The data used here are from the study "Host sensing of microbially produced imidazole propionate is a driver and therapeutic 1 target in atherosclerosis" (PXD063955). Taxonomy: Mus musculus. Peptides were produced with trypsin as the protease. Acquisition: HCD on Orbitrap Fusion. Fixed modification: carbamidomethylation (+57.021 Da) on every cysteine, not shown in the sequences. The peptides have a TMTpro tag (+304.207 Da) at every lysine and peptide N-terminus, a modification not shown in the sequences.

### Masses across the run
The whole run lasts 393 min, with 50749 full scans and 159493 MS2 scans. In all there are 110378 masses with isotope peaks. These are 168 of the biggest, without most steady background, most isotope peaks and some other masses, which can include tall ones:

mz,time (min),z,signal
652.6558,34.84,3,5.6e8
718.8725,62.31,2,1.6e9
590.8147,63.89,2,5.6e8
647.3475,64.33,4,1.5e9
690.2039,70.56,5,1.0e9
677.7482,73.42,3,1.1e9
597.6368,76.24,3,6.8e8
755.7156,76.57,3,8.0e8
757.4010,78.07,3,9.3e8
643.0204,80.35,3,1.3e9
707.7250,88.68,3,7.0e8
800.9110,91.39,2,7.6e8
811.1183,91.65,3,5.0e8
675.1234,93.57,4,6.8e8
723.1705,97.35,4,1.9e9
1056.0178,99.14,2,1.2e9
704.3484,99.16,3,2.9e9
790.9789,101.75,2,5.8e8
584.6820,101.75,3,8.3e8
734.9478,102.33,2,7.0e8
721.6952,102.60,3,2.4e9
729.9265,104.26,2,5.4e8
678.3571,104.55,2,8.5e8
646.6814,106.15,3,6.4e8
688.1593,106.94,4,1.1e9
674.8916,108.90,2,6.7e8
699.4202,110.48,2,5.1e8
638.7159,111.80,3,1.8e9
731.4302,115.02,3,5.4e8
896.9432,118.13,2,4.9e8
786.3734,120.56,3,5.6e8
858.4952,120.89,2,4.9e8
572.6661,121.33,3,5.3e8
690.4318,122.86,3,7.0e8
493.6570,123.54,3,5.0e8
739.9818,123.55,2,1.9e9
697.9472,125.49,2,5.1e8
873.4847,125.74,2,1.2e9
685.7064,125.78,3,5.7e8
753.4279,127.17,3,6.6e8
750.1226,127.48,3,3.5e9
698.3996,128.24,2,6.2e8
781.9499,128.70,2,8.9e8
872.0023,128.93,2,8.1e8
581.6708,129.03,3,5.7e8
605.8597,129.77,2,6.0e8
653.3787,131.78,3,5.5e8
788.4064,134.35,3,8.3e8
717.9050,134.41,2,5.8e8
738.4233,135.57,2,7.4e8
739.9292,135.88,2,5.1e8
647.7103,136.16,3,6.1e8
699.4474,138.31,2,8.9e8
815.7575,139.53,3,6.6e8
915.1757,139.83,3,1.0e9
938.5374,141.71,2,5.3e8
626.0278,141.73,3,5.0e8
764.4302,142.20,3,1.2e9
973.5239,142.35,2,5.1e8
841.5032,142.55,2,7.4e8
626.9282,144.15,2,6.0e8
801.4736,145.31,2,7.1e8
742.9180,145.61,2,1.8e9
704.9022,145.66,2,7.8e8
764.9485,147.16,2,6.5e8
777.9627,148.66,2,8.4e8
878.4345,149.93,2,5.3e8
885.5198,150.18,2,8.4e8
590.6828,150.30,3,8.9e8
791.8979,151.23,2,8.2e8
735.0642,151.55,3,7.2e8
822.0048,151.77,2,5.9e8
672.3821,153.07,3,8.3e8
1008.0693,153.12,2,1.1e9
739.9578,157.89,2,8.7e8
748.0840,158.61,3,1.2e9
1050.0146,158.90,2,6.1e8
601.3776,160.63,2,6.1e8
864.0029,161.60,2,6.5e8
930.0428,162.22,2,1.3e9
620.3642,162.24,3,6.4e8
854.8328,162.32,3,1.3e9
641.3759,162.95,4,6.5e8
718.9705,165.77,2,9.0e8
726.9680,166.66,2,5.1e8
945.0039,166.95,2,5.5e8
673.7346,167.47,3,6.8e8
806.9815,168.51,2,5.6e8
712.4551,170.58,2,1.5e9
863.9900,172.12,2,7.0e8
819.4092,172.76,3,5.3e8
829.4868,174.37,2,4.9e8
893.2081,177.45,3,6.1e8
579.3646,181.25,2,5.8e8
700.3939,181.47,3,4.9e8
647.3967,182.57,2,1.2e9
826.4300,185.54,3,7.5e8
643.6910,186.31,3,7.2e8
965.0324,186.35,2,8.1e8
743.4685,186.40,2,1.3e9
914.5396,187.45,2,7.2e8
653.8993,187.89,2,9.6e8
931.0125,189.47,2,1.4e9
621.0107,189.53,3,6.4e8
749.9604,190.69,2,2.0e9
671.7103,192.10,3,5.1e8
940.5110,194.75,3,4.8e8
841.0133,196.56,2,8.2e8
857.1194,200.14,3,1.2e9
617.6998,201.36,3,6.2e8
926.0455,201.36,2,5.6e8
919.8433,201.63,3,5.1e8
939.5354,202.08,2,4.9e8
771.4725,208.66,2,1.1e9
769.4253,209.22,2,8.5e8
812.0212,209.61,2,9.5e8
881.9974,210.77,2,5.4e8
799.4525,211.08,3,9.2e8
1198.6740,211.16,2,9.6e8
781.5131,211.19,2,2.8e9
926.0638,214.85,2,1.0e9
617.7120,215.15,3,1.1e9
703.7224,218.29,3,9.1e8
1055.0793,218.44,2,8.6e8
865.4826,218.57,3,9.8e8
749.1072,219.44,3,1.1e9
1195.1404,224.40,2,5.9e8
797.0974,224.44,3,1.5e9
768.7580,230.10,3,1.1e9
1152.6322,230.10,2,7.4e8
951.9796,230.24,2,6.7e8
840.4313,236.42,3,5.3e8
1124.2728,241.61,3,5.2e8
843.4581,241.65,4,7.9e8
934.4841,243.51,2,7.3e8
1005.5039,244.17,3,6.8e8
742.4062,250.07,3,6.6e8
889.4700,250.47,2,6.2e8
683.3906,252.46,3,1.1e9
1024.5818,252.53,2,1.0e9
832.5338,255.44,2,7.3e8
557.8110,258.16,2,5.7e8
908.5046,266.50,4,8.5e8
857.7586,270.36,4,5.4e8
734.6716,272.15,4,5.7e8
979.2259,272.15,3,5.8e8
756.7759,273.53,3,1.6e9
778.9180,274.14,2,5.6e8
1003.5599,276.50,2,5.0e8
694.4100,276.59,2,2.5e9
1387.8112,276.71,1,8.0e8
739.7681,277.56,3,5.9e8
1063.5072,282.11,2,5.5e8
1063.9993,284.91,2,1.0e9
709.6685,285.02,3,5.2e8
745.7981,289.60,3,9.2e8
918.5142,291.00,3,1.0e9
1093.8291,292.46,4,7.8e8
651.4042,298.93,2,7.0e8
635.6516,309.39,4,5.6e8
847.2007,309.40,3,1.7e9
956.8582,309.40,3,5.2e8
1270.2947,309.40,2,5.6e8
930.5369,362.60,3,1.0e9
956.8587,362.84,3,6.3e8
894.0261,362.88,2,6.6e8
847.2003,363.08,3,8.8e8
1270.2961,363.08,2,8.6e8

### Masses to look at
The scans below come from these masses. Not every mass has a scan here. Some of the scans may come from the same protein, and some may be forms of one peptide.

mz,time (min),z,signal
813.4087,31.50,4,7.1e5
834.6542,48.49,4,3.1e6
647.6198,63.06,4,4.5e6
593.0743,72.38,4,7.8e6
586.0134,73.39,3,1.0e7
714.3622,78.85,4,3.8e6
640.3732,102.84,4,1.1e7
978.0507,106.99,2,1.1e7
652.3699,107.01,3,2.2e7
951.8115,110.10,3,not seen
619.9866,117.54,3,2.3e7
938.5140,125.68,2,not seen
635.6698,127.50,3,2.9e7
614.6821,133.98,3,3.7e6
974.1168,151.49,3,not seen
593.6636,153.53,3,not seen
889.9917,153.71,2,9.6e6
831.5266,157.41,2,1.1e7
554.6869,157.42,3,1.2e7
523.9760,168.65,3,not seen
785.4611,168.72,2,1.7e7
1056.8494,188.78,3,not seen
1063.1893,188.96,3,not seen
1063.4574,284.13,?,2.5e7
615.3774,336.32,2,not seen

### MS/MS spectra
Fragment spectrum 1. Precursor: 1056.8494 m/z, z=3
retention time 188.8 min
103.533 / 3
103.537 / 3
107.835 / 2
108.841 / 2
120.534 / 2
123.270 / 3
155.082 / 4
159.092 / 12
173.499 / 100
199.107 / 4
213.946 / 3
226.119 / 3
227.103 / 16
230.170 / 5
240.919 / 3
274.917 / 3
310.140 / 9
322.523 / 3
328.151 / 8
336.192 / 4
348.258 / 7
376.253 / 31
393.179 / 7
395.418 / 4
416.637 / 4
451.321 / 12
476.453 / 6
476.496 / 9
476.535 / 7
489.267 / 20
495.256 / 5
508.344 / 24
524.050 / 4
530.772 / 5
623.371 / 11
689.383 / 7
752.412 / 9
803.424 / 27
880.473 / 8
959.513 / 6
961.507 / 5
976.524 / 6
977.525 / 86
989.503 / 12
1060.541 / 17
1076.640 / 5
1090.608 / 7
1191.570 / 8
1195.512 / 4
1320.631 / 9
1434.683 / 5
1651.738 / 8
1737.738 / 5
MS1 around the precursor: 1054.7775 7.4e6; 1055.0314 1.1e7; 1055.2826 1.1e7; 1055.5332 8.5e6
Potential peptides:
#1 APSENWAMEGGTDPETTLPGAEDGK	99%
From: DNA (cytosine-5)-methyltransferase 1 (Dnmt1, P13864)
Fragment annotation: y7 (977.525), b1 (376.253), b5 (803.424), y2 (508.344), y7++ (489.267), b7 (1060.541), internal PE (227.103), b6 (989.503), y1 (451.321), imm(W) (159.092), y3 (623.371), b9 (1320.631), y4 (752.412), internal PET-H2O (310.140), internal PET (328.151), y6 (880.473), b4 (689.383), y8 (1090.608), a1 (348.258), y7-H2O (959.513), a6 (961.507), internal PE-CO (199.107), internal PG (155.082), internal PGA (226.119)

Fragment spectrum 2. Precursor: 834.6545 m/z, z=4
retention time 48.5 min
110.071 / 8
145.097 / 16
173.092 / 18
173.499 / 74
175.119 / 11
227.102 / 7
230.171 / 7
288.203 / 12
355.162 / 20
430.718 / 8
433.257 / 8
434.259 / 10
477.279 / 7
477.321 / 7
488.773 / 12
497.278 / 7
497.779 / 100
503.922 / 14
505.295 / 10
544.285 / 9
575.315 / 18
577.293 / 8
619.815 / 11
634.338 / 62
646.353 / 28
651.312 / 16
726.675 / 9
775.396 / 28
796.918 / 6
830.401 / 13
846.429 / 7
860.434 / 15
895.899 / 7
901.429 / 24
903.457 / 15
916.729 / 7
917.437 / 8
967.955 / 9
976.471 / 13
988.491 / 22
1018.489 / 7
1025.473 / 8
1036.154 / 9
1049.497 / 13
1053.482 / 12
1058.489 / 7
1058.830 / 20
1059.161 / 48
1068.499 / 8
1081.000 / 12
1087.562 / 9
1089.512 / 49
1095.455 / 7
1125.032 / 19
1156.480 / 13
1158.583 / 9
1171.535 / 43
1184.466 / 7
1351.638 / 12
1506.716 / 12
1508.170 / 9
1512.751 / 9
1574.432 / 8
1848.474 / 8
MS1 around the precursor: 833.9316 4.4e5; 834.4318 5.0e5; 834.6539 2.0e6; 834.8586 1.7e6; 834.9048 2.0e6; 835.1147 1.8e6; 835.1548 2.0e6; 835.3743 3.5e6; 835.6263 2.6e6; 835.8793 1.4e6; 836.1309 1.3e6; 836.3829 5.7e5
Potential peptides:
#1 EAEPEQVAPETPEDRDEDEREEK	99%
From: DNA (cytosine-5)-methyltransferase 1 (Dnmt1, P13864)
Fragment annotation: y5++ (497.779), b3 (634.338), y15++ (1089.512), b18++ (1171.535), y20+++ (901.429), b6 (988.491), internal PEQ (355.162), y16++ (1125.032), y13+++ (651.312), b5 (860.434), y9+++ (503.922), b16++ (1049.497), y13++ (976.471), parent-NH3++++ (830.401), y20++ (1351.638), y15-NH3++ (1081.000), y5-H2O++ (488.773), y7++ (619.815), b2 (505.295), b1 (434.259), b7 (1087.562), y15+++ (726.675), y13-NH3++ (967.955), y4++ (433.257), internal EP (227.102)

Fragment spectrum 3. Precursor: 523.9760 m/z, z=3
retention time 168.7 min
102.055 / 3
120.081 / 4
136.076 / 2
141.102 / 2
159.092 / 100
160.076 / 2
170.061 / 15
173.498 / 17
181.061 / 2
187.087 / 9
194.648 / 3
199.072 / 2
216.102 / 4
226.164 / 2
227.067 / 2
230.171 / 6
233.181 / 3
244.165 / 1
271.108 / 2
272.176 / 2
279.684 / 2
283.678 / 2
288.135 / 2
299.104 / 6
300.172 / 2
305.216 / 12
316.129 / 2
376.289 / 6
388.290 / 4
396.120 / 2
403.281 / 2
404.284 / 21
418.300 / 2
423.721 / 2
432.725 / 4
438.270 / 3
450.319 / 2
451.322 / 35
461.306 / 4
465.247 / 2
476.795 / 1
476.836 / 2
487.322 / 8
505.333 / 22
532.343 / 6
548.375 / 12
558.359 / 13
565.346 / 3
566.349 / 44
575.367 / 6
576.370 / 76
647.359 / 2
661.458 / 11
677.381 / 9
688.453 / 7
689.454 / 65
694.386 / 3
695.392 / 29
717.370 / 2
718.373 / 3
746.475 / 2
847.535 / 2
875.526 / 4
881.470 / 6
Potential peptides:
#1 VTALWEDK	99%
From: DNA (cytosine-5)-methyltransferase 1 (Dnmt1, P13864)
Fragment annotation: imm(W) (159.092), b3 (576.370), b4 (689.454), y2 (566.349), y1 (451.322), y3 (695.392), b2 (505.333), b1 (404.284), b3-H2O (558.359), whole tag (305.216), a3 (548.375), a4 (661.458), y3-H2O (677.381), b2-H2O (487.322), y4 (881.470), a1 (376.289), b5 (875.526), y4-NH3++ (432.725), imm(E) (102.055), y1++ (226.164), y2++ (283.678), internal LW-CO (272.176), internal LW (300.172), internal WE (316.129), internal WE-CO (288.135), a5 (847.535)

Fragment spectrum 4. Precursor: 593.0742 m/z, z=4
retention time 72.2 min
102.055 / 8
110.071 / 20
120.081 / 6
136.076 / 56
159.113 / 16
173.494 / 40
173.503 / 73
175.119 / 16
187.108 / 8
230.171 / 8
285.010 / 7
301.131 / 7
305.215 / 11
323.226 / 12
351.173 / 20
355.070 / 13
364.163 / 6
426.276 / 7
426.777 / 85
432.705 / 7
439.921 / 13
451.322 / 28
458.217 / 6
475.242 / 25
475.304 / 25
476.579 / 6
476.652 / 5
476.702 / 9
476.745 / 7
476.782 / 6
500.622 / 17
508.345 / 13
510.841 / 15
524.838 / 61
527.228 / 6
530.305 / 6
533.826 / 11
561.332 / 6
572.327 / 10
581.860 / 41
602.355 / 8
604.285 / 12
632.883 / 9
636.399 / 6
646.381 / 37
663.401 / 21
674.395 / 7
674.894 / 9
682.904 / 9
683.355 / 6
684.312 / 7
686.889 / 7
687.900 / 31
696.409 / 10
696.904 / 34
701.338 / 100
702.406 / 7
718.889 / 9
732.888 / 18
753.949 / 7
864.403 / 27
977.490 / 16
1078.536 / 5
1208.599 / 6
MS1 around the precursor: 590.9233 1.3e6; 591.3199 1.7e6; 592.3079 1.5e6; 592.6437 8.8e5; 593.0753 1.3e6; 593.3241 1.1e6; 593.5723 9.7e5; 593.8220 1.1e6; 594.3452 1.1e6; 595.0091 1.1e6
Potential peptides:
#1 KDPVNETLYPEHYR	99%
From: DNA (cytosine-5)-methyltransferase 1 (Dnmt1, P13864)
Fragment annotation: y5 (701.338), b2++ (426.777), b4++ (524.838), imm(Y) (136.076), b5++ (581.860), b6++ (646.381), b7++ (696.904), b7-H2O++ (687.900), y6 (864.403), y3 (475.242), b3++ (475.304), imm(H) (110.071), y5++ (351.173), y7 (977.490), y1 (175.119), y4 (604.285), whole tag (305.215), imm(E) (102.055), y6++ (432.705), internal HY (301.131), y5-NH3 (684.312), internal PEH (364.163), internal YPEH (527.228), y3-NH3 (458.217), y8 (1078.536)

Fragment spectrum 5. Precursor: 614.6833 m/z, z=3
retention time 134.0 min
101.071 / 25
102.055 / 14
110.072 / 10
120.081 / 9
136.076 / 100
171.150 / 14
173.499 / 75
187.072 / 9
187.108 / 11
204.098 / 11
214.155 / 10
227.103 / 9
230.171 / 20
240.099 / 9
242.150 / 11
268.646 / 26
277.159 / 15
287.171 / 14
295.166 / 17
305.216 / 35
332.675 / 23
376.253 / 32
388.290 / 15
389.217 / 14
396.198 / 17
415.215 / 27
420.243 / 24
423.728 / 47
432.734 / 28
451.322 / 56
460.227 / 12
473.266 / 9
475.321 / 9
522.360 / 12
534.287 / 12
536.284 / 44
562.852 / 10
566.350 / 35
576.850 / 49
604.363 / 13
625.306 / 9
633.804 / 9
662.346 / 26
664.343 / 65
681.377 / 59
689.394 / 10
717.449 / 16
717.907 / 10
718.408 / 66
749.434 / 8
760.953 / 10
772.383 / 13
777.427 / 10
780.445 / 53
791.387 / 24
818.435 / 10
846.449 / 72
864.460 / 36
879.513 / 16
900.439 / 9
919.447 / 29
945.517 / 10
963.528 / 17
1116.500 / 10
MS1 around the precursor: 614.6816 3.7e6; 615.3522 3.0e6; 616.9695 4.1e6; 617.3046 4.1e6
Potential peptides:
#1 ACQLSVVVDDK	99%
From: DNA (cytosine-5)-methyltransferase 1 (Dnmt1, P13864)
Fragment annotation: b5-H2O (846.449), b3 (664.343), y3 (681.377), y1 (451.322), y4 (780.445), b2 (536.284), b5 (864.460), whole tag (305.216), y2 (566.350), b1 (376.253), imm(Q) (101.071), y3-NH3++ (332.675), b6 (963.528), y5 (879.513), b4 (777.427), b6-H2O (945.517), a4 (749.434)

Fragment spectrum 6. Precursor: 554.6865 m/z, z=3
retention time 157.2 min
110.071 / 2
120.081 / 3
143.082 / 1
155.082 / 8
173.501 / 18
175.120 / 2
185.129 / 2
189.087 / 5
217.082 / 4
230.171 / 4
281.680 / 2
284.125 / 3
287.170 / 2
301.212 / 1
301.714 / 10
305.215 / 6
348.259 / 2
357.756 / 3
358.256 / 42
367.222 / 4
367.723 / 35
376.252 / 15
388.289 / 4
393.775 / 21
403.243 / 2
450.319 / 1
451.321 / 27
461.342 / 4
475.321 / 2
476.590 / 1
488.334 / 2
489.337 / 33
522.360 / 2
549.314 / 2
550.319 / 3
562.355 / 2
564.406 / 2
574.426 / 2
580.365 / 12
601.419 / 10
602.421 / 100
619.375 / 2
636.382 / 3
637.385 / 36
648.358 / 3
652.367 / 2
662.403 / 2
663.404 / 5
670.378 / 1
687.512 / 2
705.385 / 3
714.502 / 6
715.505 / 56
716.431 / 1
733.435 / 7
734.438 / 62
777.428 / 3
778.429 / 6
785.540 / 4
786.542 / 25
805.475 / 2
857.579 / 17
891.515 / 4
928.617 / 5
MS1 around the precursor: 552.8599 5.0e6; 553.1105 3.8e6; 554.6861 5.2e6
Potential peptides:
#1 AIILAAAPGEK	99%
From: DNA (cytosine-5)-methyltransferase 1 (Dnmt1, P13864)
Fragment annotation: b3 (602.421), y4 (734.438), b4 (715.505), y3 (637.385), y4++ (367.723), b2 (489.337), y1 (451.321), b5 (786.542), b6 (857.579), b1 (376.252), y2 (580.365), internal PG (155.082), whole tag (305.215), b7 (928.617), a2 (461.342), internal PGE (284.125), a3 (574.426), y5 (805.475), a1 (348.259), a4 (687.512), y5++ (403.243), y3-H2O (619.375), y2-H2O (562.355), y2-H2O++ (281.680), internal LA (185.129), internal AA (143.082), y4-H2O (716.431)

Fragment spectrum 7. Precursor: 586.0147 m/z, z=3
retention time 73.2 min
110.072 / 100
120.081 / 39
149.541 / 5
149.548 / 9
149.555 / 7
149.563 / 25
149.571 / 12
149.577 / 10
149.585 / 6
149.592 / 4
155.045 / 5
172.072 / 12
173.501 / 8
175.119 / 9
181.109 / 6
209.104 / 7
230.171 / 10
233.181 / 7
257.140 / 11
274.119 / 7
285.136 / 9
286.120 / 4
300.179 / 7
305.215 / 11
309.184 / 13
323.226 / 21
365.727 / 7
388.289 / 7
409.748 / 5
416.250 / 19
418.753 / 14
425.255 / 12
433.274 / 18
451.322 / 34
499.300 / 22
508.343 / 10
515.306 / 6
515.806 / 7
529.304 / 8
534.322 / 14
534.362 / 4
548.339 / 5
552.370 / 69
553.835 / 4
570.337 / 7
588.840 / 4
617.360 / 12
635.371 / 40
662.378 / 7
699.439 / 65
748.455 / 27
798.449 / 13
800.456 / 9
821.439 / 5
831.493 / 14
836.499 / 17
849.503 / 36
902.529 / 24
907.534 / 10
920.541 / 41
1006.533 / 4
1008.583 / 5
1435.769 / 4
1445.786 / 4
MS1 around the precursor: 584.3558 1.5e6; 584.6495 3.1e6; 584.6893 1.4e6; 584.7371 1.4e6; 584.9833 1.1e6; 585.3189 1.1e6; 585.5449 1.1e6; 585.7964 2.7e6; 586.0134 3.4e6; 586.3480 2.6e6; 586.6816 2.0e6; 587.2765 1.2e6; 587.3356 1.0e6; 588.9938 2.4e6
Potential peptides:
#1 QTTITAHFTK	99%
From: DNA (cytosine-5)-methyltransferase 1 (Dnmt1, P13864)
Fragment annotation: imm(H) (110.072), y2 (552.370), y3 (699.439), b6 (920.541), b3 (635.371), imm(F) (120.081), b5 (849.503), y1 (451.322), b4 (748.455), b6-H2O (902.529), b1 (433.274), y4 (836.499), y4++ (418.753), b2 (534.322), b5-H2O (831.493), b3-H2O (617.360), internal HF-CO (257.140), whole tag (305.215), y5 (907.534), internal HF (285.136), b7++ (529.304), internal AH (209.104), internal AH-CO (181.109), y6 (1008.583), y4-H2O++ (409.748), y2-H2O (534.362)

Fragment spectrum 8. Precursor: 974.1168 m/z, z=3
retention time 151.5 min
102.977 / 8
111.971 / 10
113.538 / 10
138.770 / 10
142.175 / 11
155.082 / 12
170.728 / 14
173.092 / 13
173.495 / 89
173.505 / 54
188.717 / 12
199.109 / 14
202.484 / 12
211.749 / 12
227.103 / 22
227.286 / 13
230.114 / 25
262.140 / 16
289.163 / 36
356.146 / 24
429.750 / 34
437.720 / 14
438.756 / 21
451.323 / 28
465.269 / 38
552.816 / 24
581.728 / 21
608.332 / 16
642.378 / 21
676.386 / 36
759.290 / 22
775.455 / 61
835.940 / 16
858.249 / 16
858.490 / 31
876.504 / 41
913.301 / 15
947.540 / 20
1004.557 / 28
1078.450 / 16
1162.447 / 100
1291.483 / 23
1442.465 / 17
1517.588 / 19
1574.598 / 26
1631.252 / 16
Potential peptides:
#1 LEEVTAGTQLGPEEPCEQEDDNR	90%
From: DNA (cytosine-5)-methyltransferase 1 (Dnmt1, P13864)
Fragment annotation: y9 (1162.447), b4 (775.455), b5 (876.504), y2 (289.163), b3 (676.386), b5-H2O (858.490), b7 (1004.557), y13 (1574.598), internal TQ (230.114), internal PEE (356.146), y10 (1291.483), y12++ (759.290), internal PE (227.103), y9++ (581.728), b6 (947.540), y12 (1517.588), internal PE-CO (199.109), internal TA (173.092), internal GP (155.082)

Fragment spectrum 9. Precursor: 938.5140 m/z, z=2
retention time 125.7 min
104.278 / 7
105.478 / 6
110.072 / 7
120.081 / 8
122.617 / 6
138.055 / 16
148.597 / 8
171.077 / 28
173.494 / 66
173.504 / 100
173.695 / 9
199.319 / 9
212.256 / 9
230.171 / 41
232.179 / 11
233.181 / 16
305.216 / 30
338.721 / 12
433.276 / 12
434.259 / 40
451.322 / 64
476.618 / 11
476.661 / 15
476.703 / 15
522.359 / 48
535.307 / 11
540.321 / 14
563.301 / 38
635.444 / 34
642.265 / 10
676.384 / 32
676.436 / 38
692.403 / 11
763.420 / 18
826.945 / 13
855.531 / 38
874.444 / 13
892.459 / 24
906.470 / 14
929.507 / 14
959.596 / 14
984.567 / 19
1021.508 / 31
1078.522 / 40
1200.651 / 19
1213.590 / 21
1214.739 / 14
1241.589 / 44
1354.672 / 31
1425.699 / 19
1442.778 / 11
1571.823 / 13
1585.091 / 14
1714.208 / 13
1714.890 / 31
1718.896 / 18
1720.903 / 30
Potential peptides:
#1 EELSEEGYLAK	99%
From: DNA (cytosine-5)-methyltransferase 1 (Dnmt1, P13864)
Fragment annotation: y1 (451.322), y2 (522.359), b8 (1241.589), b7 (1078.522), b1 (434.259), b2 (563.301), y5 (855.531), y3 (635.444), b3 (676.384), b6 (1021.508), b9 (1354.672), whole tag (305.216), b5 (892.459), a8 (1213.590), b10 (1425.699), y8 (1200.651), y6 (984.567), b4 (763.420), parent-H2O++ (929.507), b5-H2O (874.444), y10 (1442.778), a2 (535.307)

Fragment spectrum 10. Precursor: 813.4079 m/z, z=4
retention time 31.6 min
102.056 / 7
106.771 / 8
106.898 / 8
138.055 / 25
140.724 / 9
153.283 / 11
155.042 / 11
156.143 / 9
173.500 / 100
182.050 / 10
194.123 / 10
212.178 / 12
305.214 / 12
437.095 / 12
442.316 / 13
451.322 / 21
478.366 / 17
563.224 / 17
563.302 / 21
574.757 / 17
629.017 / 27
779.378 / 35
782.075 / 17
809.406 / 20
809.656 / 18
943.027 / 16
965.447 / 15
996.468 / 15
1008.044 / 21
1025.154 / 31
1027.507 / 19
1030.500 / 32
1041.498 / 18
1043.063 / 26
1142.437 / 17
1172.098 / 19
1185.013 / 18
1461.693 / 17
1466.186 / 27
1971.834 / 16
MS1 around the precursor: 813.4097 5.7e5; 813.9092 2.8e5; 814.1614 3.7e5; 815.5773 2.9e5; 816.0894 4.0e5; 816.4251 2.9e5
Potential peptides:
#1 EESEEGNSAESAAEERDQDKK	90%
From: DNA (cytosine-5)-methyltransferase 1 (Dnmt1, P13864)
Fragment annotation: b4 (779.378), y11+++ (629.017), y13++ (1043.063), y1 (451.322), b2 (563.302), y11++ (943.027), b6 (965.447), y2++ (442.316), whole tag (305.214), imm(E) (102.056)

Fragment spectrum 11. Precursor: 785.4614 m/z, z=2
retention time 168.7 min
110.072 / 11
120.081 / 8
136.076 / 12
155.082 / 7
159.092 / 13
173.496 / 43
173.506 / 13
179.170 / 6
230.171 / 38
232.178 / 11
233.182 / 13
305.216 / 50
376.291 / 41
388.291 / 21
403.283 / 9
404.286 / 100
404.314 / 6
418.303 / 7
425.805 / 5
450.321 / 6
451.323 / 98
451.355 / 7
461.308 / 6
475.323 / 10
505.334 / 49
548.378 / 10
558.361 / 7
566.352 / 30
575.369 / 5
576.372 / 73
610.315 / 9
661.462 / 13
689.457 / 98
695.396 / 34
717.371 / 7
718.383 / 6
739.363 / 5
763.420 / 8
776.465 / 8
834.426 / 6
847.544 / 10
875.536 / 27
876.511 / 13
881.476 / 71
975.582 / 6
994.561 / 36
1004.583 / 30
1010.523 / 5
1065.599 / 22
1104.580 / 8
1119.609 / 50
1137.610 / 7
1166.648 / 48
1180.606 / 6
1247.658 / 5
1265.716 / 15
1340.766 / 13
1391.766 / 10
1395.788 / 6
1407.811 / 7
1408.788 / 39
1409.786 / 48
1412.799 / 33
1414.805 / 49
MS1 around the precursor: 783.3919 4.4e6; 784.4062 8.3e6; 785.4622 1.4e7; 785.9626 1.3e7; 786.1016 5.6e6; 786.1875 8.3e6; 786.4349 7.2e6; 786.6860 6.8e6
The same neutral mass as scan 3, in a different charge state and at about the same time. Recurring here: that scan's b2, b3, b4, b5, y1, y2, y3 and y4.
Potential peptides:
#1 VTALWEDK	99%
From: DNA (cytosine-5)-methyltransferase 1 (Dnmt1, P13864)
Fragment annotation: b1 (404.286), b4 (689.457), y1 (451.323), b3 (576.372), y4 (881.476), b7 (1119.609), whole tag (305.216), b2 (505.334), y7 (1166.648), a1 (376.291), y5 (994.561), y3 (695.396), b6 (1004.583), y2 (566.352), b5 (875.536), y6 (1065.599), a4 (661.462), imm(W) (159.092), a5 (847.544), a3 (548.378), parent-H2O++ (776.465), b3-H2O (558.361)

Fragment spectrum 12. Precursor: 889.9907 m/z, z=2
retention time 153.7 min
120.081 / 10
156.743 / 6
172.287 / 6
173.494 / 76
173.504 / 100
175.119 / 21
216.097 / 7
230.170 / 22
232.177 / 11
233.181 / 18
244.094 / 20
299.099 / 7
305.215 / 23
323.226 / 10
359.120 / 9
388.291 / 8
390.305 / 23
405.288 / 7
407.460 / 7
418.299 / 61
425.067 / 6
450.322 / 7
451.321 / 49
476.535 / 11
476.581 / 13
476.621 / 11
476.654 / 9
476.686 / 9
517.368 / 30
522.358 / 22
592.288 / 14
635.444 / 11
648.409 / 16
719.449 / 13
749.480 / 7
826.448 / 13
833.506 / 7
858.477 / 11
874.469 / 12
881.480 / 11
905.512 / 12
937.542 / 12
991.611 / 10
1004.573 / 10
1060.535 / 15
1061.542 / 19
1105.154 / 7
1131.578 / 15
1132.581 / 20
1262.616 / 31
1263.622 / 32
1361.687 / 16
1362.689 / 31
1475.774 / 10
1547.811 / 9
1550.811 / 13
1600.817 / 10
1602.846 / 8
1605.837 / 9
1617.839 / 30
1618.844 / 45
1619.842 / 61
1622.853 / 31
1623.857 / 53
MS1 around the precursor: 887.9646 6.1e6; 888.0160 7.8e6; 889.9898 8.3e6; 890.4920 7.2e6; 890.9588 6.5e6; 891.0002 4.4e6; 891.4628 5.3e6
Potential peptides:
#1 LVMAGEVTNSLGQR	99%
From: DNA (cytosine-5)-methyltransferase 1 (Dnmt1, P13864)
Fragment annotation: b1 (418.299), y12 isotope (1263.622), y12 (1262.616), b2 (517.368), whole tag (305.215), a1 (390.305), y1 (175.119), y11 isotope (1132.581), y10 isotope (1061.542), b3 (648.409), y13 (1361.687), y11 (1131.578), y10 (1060.535), b4 (719.449), y8 (874.469), b6 (905.512), parent-NH3++ (881.480), b7 (1004.573)

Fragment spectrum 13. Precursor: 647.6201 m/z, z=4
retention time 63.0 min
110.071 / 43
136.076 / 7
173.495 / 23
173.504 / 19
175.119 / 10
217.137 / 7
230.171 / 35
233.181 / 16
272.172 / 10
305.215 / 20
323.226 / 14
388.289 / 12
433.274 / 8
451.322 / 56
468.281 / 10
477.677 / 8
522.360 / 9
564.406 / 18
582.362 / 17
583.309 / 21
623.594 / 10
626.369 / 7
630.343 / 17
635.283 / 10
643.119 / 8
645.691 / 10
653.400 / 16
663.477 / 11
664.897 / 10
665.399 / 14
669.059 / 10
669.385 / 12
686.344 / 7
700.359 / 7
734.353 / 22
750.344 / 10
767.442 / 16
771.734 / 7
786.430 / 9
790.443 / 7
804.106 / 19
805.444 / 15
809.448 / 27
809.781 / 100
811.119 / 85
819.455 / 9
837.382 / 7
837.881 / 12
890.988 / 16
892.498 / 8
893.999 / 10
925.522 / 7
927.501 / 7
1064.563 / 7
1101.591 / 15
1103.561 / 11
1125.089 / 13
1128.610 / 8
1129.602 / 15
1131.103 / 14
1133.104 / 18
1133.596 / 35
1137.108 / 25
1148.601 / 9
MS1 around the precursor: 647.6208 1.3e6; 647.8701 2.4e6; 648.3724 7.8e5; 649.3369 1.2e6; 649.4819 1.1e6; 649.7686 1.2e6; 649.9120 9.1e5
Potential peptides:
#1 YDKEDKENAMK	99%
From: DNA (cytosine-5)-methyltransferase 1 (Dnmt1, P13864)
Fragment annotation: y1 (451.322), b2 (583.309), whole tag (305.215), y2 (582.362), b5++ (630.343), y3 (653.400), y4 (767.442), y6++ isotope (665.399), y9+++ (669.059), b1 (468.281), b8+++ (645.691), y6++ (664.897), parent-H2O++++ (643.119), imm(Y) (136.076)

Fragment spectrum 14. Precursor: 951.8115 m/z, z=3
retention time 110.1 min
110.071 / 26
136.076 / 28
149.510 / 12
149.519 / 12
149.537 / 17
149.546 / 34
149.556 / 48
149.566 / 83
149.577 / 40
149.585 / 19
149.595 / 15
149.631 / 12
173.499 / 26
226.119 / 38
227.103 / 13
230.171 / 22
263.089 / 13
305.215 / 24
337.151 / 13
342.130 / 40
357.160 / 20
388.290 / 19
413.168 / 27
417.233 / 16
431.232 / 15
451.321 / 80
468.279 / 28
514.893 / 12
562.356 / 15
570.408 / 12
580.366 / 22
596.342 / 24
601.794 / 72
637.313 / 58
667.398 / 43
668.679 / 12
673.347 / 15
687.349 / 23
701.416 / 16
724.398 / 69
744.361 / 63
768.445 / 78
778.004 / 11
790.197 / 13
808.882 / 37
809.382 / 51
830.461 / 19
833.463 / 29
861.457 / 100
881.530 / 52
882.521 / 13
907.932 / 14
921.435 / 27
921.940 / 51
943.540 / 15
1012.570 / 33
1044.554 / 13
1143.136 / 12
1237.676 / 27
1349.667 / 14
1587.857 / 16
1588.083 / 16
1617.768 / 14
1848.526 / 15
Potential peptides:
#1 YQQHPEDAVDEPQMLTSEK	99%
From: DNA (cytosine-5)-methyltransferase 1 (Dnmt1, P13864)
Fragment annotation: b4 (861.457), y1 (451.321), y4 (768.445), b7++ (601.794), b3 (724.398), b10++ (744.361), b8++ (637.313), y5 (881.530), b11++ isotope (809.382), b13++ isotope (921.940), y3 (667.398), internal PED (342.130), internal PQ (226.119), b11++ (808.882), y6 (1012.570), a4 (833.463), imm(Y) (136.076), b1 (468.279), internal PEDA (413.168), b13++ (921.435), y8 (1237.676), imm(H) (110.071), b2 (596.342), whole tag (305.215), y2 (580.366), internal PQM (357.160), b4++ (431.232), y2-H2O (562.356), internal PE (227.103)

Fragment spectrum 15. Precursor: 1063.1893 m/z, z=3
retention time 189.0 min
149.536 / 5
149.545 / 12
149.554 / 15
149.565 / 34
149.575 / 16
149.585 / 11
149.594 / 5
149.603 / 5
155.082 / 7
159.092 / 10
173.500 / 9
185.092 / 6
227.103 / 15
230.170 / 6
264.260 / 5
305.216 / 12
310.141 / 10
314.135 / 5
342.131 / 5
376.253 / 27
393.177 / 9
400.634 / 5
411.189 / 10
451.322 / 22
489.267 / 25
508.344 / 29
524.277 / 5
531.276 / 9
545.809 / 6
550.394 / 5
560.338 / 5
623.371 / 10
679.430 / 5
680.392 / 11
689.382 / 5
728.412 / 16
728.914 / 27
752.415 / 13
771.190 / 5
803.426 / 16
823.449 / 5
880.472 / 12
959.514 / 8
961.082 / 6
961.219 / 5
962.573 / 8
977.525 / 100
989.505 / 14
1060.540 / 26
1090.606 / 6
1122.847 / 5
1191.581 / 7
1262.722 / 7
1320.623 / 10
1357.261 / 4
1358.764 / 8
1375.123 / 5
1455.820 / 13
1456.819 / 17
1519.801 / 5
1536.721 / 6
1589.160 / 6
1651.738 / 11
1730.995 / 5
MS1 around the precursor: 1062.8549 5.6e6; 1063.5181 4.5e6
Potential peptides:
#1 APSENWAMEGGTDP[+15.9949]ETTLPGAEDGK picked at isotope +3	80%
#2 APSENWAM[+15.9949]EGGTDPETTLPGAEDGK picked at isotope +3	10%
From: DNA (cytosine-5)-methyltransferase 1 (Dnmt1, P13864)
Fragment annotation for the leading candidate: y7 (977.525), y2 (508.344), b1 (376.253), b7 (1060.540), y7++ (489.267), y1 (451.322), b5 (803.426), b6 (989.505), y4 (752.415), y6 (880.472), whole tag (305.216), imm(W) (159.092), y3 (623.371), b9 (1320.623), y7-H2O (959.514), b8 (1191.581), internal PG (155.082), internal PS (185.092), y8++ (545.809), y8 (1090.606), y5 (823.449), b3 (560.338), internal PSE (314.135), b4 (689.382)

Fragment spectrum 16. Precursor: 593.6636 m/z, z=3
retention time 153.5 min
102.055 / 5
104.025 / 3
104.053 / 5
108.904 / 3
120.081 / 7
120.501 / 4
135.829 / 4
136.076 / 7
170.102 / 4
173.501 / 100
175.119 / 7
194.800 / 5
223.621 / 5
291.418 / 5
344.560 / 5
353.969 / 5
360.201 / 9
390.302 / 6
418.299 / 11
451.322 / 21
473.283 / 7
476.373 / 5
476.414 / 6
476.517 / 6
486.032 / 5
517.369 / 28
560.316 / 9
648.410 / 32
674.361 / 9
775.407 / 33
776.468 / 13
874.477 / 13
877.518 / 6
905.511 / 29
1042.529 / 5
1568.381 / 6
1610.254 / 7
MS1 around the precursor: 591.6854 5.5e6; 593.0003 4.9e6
The same neutral mass as scan 12, at another charge and at about the same time. Recurring here: scan 12's b1, b2, b3, b6, y1 and y8.
Potential peptides:
#1 LVMAGEVTNSLGQR	99%
From: DNA (cytosine-5)-methyltransferase 1 (Dnmt1, P13864)
Fragment annotation: y7 (775.407), b3 (648.410), b6 (905.511), b2 (517.369), b5 (776.468), y8 (874.477), b1 (418.299), y5 (560.316), y3 (360.201), y6 (674.361), y1 (175.119), y4 (473.283), a1 (390.302), a6 (877.518), y10-H2O (1042.529), imm(M) (104.053), imm(E) (102.055)

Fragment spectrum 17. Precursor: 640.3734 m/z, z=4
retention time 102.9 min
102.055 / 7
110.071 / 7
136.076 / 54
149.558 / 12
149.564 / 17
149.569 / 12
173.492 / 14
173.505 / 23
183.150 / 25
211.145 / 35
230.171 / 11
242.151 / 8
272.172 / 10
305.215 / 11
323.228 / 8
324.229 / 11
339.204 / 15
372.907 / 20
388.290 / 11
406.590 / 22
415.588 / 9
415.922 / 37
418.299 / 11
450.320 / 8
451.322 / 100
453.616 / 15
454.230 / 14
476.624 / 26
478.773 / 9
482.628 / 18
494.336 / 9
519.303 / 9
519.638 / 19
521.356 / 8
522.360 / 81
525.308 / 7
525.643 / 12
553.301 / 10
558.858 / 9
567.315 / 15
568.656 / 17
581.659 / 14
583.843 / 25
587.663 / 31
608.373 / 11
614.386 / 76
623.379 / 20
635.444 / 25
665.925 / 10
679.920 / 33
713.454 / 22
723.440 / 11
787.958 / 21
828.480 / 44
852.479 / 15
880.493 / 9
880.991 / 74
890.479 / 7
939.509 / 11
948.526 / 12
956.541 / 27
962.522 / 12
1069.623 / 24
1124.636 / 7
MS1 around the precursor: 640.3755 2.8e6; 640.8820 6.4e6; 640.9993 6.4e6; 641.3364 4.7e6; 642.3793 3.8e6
Relative to scan 9, this peptide measures about 682.45 Da heavier. Recurring here: scan 9's y1, y2 and y3.
Potential peptides:
#1 LHKEELSEEGYLAK	99%
From: DNA (cytosine-5)-methyltransferase 1 (Dnmt1, P13864)
Fragment annotation: y1 (451.322), y2 (522.360), b10++ (880.991), imm(Y) (136.076), b5+++ (415.922), b6++ (679.920), b10+++ (587.663), y3 (635.444), b8++ (787.958), b5++ (623.379), b4+++ (372.907), b7+++ (482.628), b9+++ (568.656), b9++ (852.479), b6+++ (453.616), b8+++ (525.643), b11++ (962.522), b7++ (723.440), b1 (418.299), whole tag (305.215), b3++ (494.336), b4++ (558.858), imm(H) (110.071), imm(E) (102.055)

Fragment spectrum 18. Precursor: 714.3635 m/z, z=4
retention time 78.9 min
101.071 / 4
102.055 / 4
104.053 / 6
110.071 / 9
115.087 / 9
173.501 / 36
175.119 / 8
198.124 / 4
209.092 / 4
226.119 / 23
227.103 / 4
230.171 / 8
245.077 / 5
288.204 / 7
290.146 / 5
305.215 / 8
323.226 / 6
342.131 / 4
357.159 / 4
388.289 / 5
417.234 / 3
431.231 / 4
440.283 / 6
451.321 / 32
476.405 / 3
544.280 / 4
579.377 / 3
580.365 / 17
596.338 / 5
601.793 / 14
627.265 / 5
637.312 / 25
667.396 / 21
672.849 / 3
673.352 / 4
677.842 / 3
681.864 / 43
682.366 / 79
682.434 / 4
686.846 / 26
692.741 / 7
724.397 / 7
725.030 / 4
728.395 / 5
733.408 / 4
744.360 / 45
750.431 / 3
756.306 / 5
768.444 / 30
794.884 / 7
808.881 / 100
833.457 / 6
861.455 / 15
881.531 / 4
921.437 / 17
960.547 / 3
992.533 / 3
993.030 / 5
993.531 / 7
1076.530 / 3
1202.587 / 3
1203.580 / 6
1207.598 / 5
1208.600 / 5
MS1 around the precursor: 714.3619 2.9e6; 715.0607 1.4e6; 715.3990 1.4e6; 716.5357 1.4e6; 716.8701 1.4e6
Potential peptides:
#1 YQQHPEDAVDEPQMLTSEK picked at isotope +1	99%
From: DNA (cytosine-5)-methyltransferase 1 (Dnmt1, P13864)
Fragment annotation: b11++ (808.881), b10++ (744.360), y1 (451.321), y4 (768.444), b9++ (686.846), b8++ (637.312), internal PQ (226.119), y3 (667.396), y2 (580.365), b13++ (921.437), b4 (861.455), b7++ (601.793), imm(H) (110.071), whole tag (305.215), b3 (724.397), imm(M) (104.053), a4 (833.457), b7 isotope (1203.580), a1 (440.283), internal ED (245.077), b2 (596.338), internal PEDAVD (627.265), y5 (881.531), imm(E) (102.055), internal PE-H2O (209.092), internal PE (227.103), b6++ (544.280), b4++ (431.231), internal PQM (357.159), internal PQ-CO (198.124), imm(Q) (101.071), internal PED (342.131), y4-H2O (750.431), b9-H2O++ (677.842), b7 (1202.587)

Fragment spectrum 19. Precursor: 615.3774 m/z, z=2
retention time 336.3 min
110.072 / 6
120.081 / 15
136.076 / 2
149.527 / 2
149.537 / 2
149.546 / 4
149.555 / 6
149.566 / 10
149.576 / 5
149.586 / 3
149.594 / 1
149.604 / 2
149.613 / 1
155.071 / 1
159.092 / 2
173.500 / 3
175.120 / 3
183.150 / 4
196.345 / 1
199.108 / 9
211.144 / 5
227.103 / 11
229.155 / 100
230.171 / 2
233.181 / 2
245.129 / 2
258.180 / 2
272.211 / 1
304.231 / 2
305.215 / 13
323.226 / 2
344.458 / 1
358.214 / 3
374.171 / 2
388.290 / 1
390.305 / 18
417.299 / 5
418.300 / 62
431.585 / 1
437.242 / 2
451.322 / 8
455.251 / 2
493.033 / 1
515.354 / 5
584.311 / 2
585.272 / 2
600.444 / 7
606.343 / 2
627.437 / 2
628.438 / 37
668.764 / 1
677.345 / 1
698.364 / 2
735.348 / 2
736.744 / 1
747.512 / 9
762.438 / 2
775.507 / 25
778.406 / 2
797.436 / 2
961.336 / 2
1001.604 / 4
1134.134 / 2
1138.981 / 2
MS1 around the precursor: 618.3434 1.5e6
Potential peptides:
#1 LPLFPEPL	90%
From: DNA (cytosine-5)-methyltransferase 1 (Dnmt1, P13864)
Fragment annotation: y2 (229.155), b1 (418.300), b3 (628.438), b4 (775.507), a1 (390.305), imm(F) (120.081), whole tag (305.215), internal PE (227.103), a4 (747.512), internal PE-CO (199.108), a3 (600.444), b2 (515.354), y2-H2O (211.144), b6 (1001.604), internal PLF (358.214), internal FP (245.129), y4 (455.251), internal FPE (374.171), y4-H2O (437.242), y5-H2O (584.311)

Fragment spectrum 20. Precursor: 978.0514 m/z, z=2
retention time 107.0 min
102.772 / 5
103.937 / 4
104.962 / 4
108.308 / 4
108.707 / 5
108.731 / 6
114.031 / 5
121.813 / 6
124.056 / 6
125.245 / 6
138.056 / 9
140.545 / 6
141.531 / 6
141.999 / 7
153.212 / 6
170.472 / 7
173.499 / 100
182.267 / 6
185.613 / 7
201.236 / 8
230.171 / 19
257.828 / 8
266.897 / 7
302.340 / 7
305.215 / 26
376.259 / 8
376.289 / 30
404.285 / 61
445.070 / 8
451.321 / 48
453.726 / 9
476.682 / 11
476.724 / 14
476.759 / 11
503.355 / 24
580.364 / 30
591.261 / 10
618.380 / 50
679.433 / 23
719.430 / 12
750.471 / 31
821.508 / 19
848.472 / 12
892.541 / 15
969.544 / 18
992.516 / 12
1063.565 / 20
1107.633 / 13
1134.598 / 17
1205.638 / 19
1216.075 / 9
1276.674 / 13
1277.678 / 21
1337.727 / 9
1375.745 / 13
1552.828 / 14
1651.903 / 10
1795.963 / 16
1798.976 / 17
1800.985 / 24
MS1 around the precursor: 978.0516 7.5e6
Potential peptides:
#1 VVDTESGAAAAVEK	99%
From: DNA (cytosine-5)-methyltransferase 1 (Dnmt1, P13864)
Fragment annotation: b1 (404.285), b3 (618.380), y1 (451.321), y4 (750.471), a1 (376.289), y2 (580.364), whole tag (305.215), b2 (503.355), y3 (679.433), b8 (1063.565), b10 (1205.638), y5 (821.508), parent-NH3++ (969.544), b9 (1134.598), y6 (892.541), b12 (1375.745), y9 (1107.633), b11 (1276.674), b5 (848.472), b4 (719.430), b7 (992.516), y11 (1337.727)

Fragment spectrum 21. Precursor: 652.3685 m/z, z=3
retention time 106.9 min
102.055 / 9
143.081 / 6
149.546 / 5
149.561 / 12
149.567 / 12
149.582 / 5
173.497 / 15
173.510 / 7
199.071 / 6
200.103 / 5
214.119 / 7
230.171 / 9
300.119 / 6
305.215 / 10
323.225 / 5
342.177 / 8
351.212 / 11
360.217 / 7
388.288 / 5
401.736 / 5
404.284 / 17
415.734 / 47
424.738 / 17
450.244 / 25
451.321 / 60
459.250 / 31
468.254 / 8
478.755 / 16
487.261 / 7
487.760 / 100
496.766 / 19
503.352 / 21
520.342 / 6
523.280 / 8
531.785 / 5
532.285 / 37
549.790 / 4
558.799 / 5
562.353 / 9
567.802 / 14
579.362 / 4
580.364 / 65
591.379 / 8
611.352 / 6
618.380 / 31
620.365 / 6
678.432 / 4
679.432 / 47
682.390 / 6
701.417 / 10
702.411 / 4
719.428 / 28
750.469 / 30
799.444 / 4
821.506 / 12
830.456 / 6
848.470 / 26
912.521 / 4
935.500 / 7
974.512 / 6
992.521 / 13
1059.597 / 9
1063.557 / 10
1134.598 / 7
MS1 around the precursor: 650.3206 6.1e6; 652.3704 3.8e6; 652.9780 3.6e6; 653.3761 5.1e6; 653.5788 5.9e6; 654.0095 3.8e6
The same neutral mass as scan 20, in a different charge state and at about the same time. Shared peaks include that scan's b7, b8, b9, y1, y2, y3, y4 and y5.
Potential peptides:
#1 VVDTESGAAAAVEK	99%
From: DNA (cytosine-5)-methyltransferase 1 (Dnmt1, P13864)
Fragment annotation: y2 (580.364), y1 (451.321), y3 (679.432), b3 (618.380), y4 (750.469), b4 (719.428), b5 (848.470), b2 (503.352), b1 (404.284), b7 (992.521), y5 (821.506), whole tag (305.215), b8 (1063.557), b4-H2O (701.417), y2-H2O (562.353), imm(E) (102.055), internal AAA (214.119), b6 (935.500), b9 (1134.598), internal AA (143.081), b7-H2O (974.512), b5-H2O (830.456), internal GAA (200.103)

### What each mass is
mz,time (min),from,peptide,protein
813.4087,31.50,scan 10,EESEEGNSAESAAEERDQDKK,Dnmt1
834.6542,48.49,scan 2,EAEPEQVAPETPEDRDEDEREEK,Dnmt1
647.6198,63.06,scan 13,YDKEDKENAMK,Dnmt1
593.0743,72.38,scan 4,KDPVNETLYPEHYR,Dnmt1
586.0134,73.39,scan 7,QTTITAHFTK,Dnmt1
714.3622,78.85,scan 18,YQQHPEDAVDEPQMLTSEK picked at isotope +1,Dnmt1
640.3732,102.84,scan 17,LHKEELSEEGYLAK,Dnmt1
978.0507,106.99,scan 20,VVDTESGAAAAVEK,Dnmt1
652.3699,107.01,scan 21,VVDTESGAAAAVEK,Dnmt1
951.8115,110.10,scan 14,YQQHPEDAVDEPQMLTSEK,Dnmt1
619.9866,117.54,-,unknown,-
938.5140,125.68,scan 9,EELSEEGYLAK,Dnmt1
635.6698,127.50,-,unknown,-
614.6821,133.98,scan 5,ACQLSVVVDDK,Dnmt1
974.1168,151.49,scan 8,LEEVTAGTQLGPEEPCEQEDDNR,Dnmt1
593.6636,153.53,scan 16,LVMAGEVTNSLGQR,Dnmt1
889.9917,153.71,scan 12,LVMAGEVTNSLGQR,Dnmt1
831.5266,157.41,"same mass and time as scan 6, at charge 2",AIILAAAPGEK,Dnmt1
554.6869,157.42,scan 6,AIILAAAPGEK,Dnmt1
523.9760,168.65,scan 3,VTALWEDK,Dnmt1
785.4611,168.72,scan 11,VTALWEDK,Dnmt1
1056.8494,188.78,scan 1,APSENWAMEGGTDPETTLPGAEDGK,Dnmt1
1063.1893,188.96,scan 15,APSENWAMEGGTDP[+15.9949]ETTLPGAEDGK picked at isotope +3 (site uncertain),Dnmt1
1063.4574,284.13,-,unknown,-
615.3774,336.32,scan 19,LPLFPEPL,Dnmt1

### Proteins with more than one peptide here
- Scans 1, 2, 3, 4, 5, 6, 7, 8, 9, 10, 11, 12, 13, 14, 15, 16, 17, 18, 19, 20 and 21: 16 peptides of DNA (cytosine-5)-methyltransferase 1 (Dnmt1, P13864). These scans cover residues 68-81, 162-171, 180-200, 203-239, 298-320, 373-391, 642-652, 782-789, 841-865, 965-978, 1200-1213, 1316-1334 and 1341-1351 of its 1620 residues.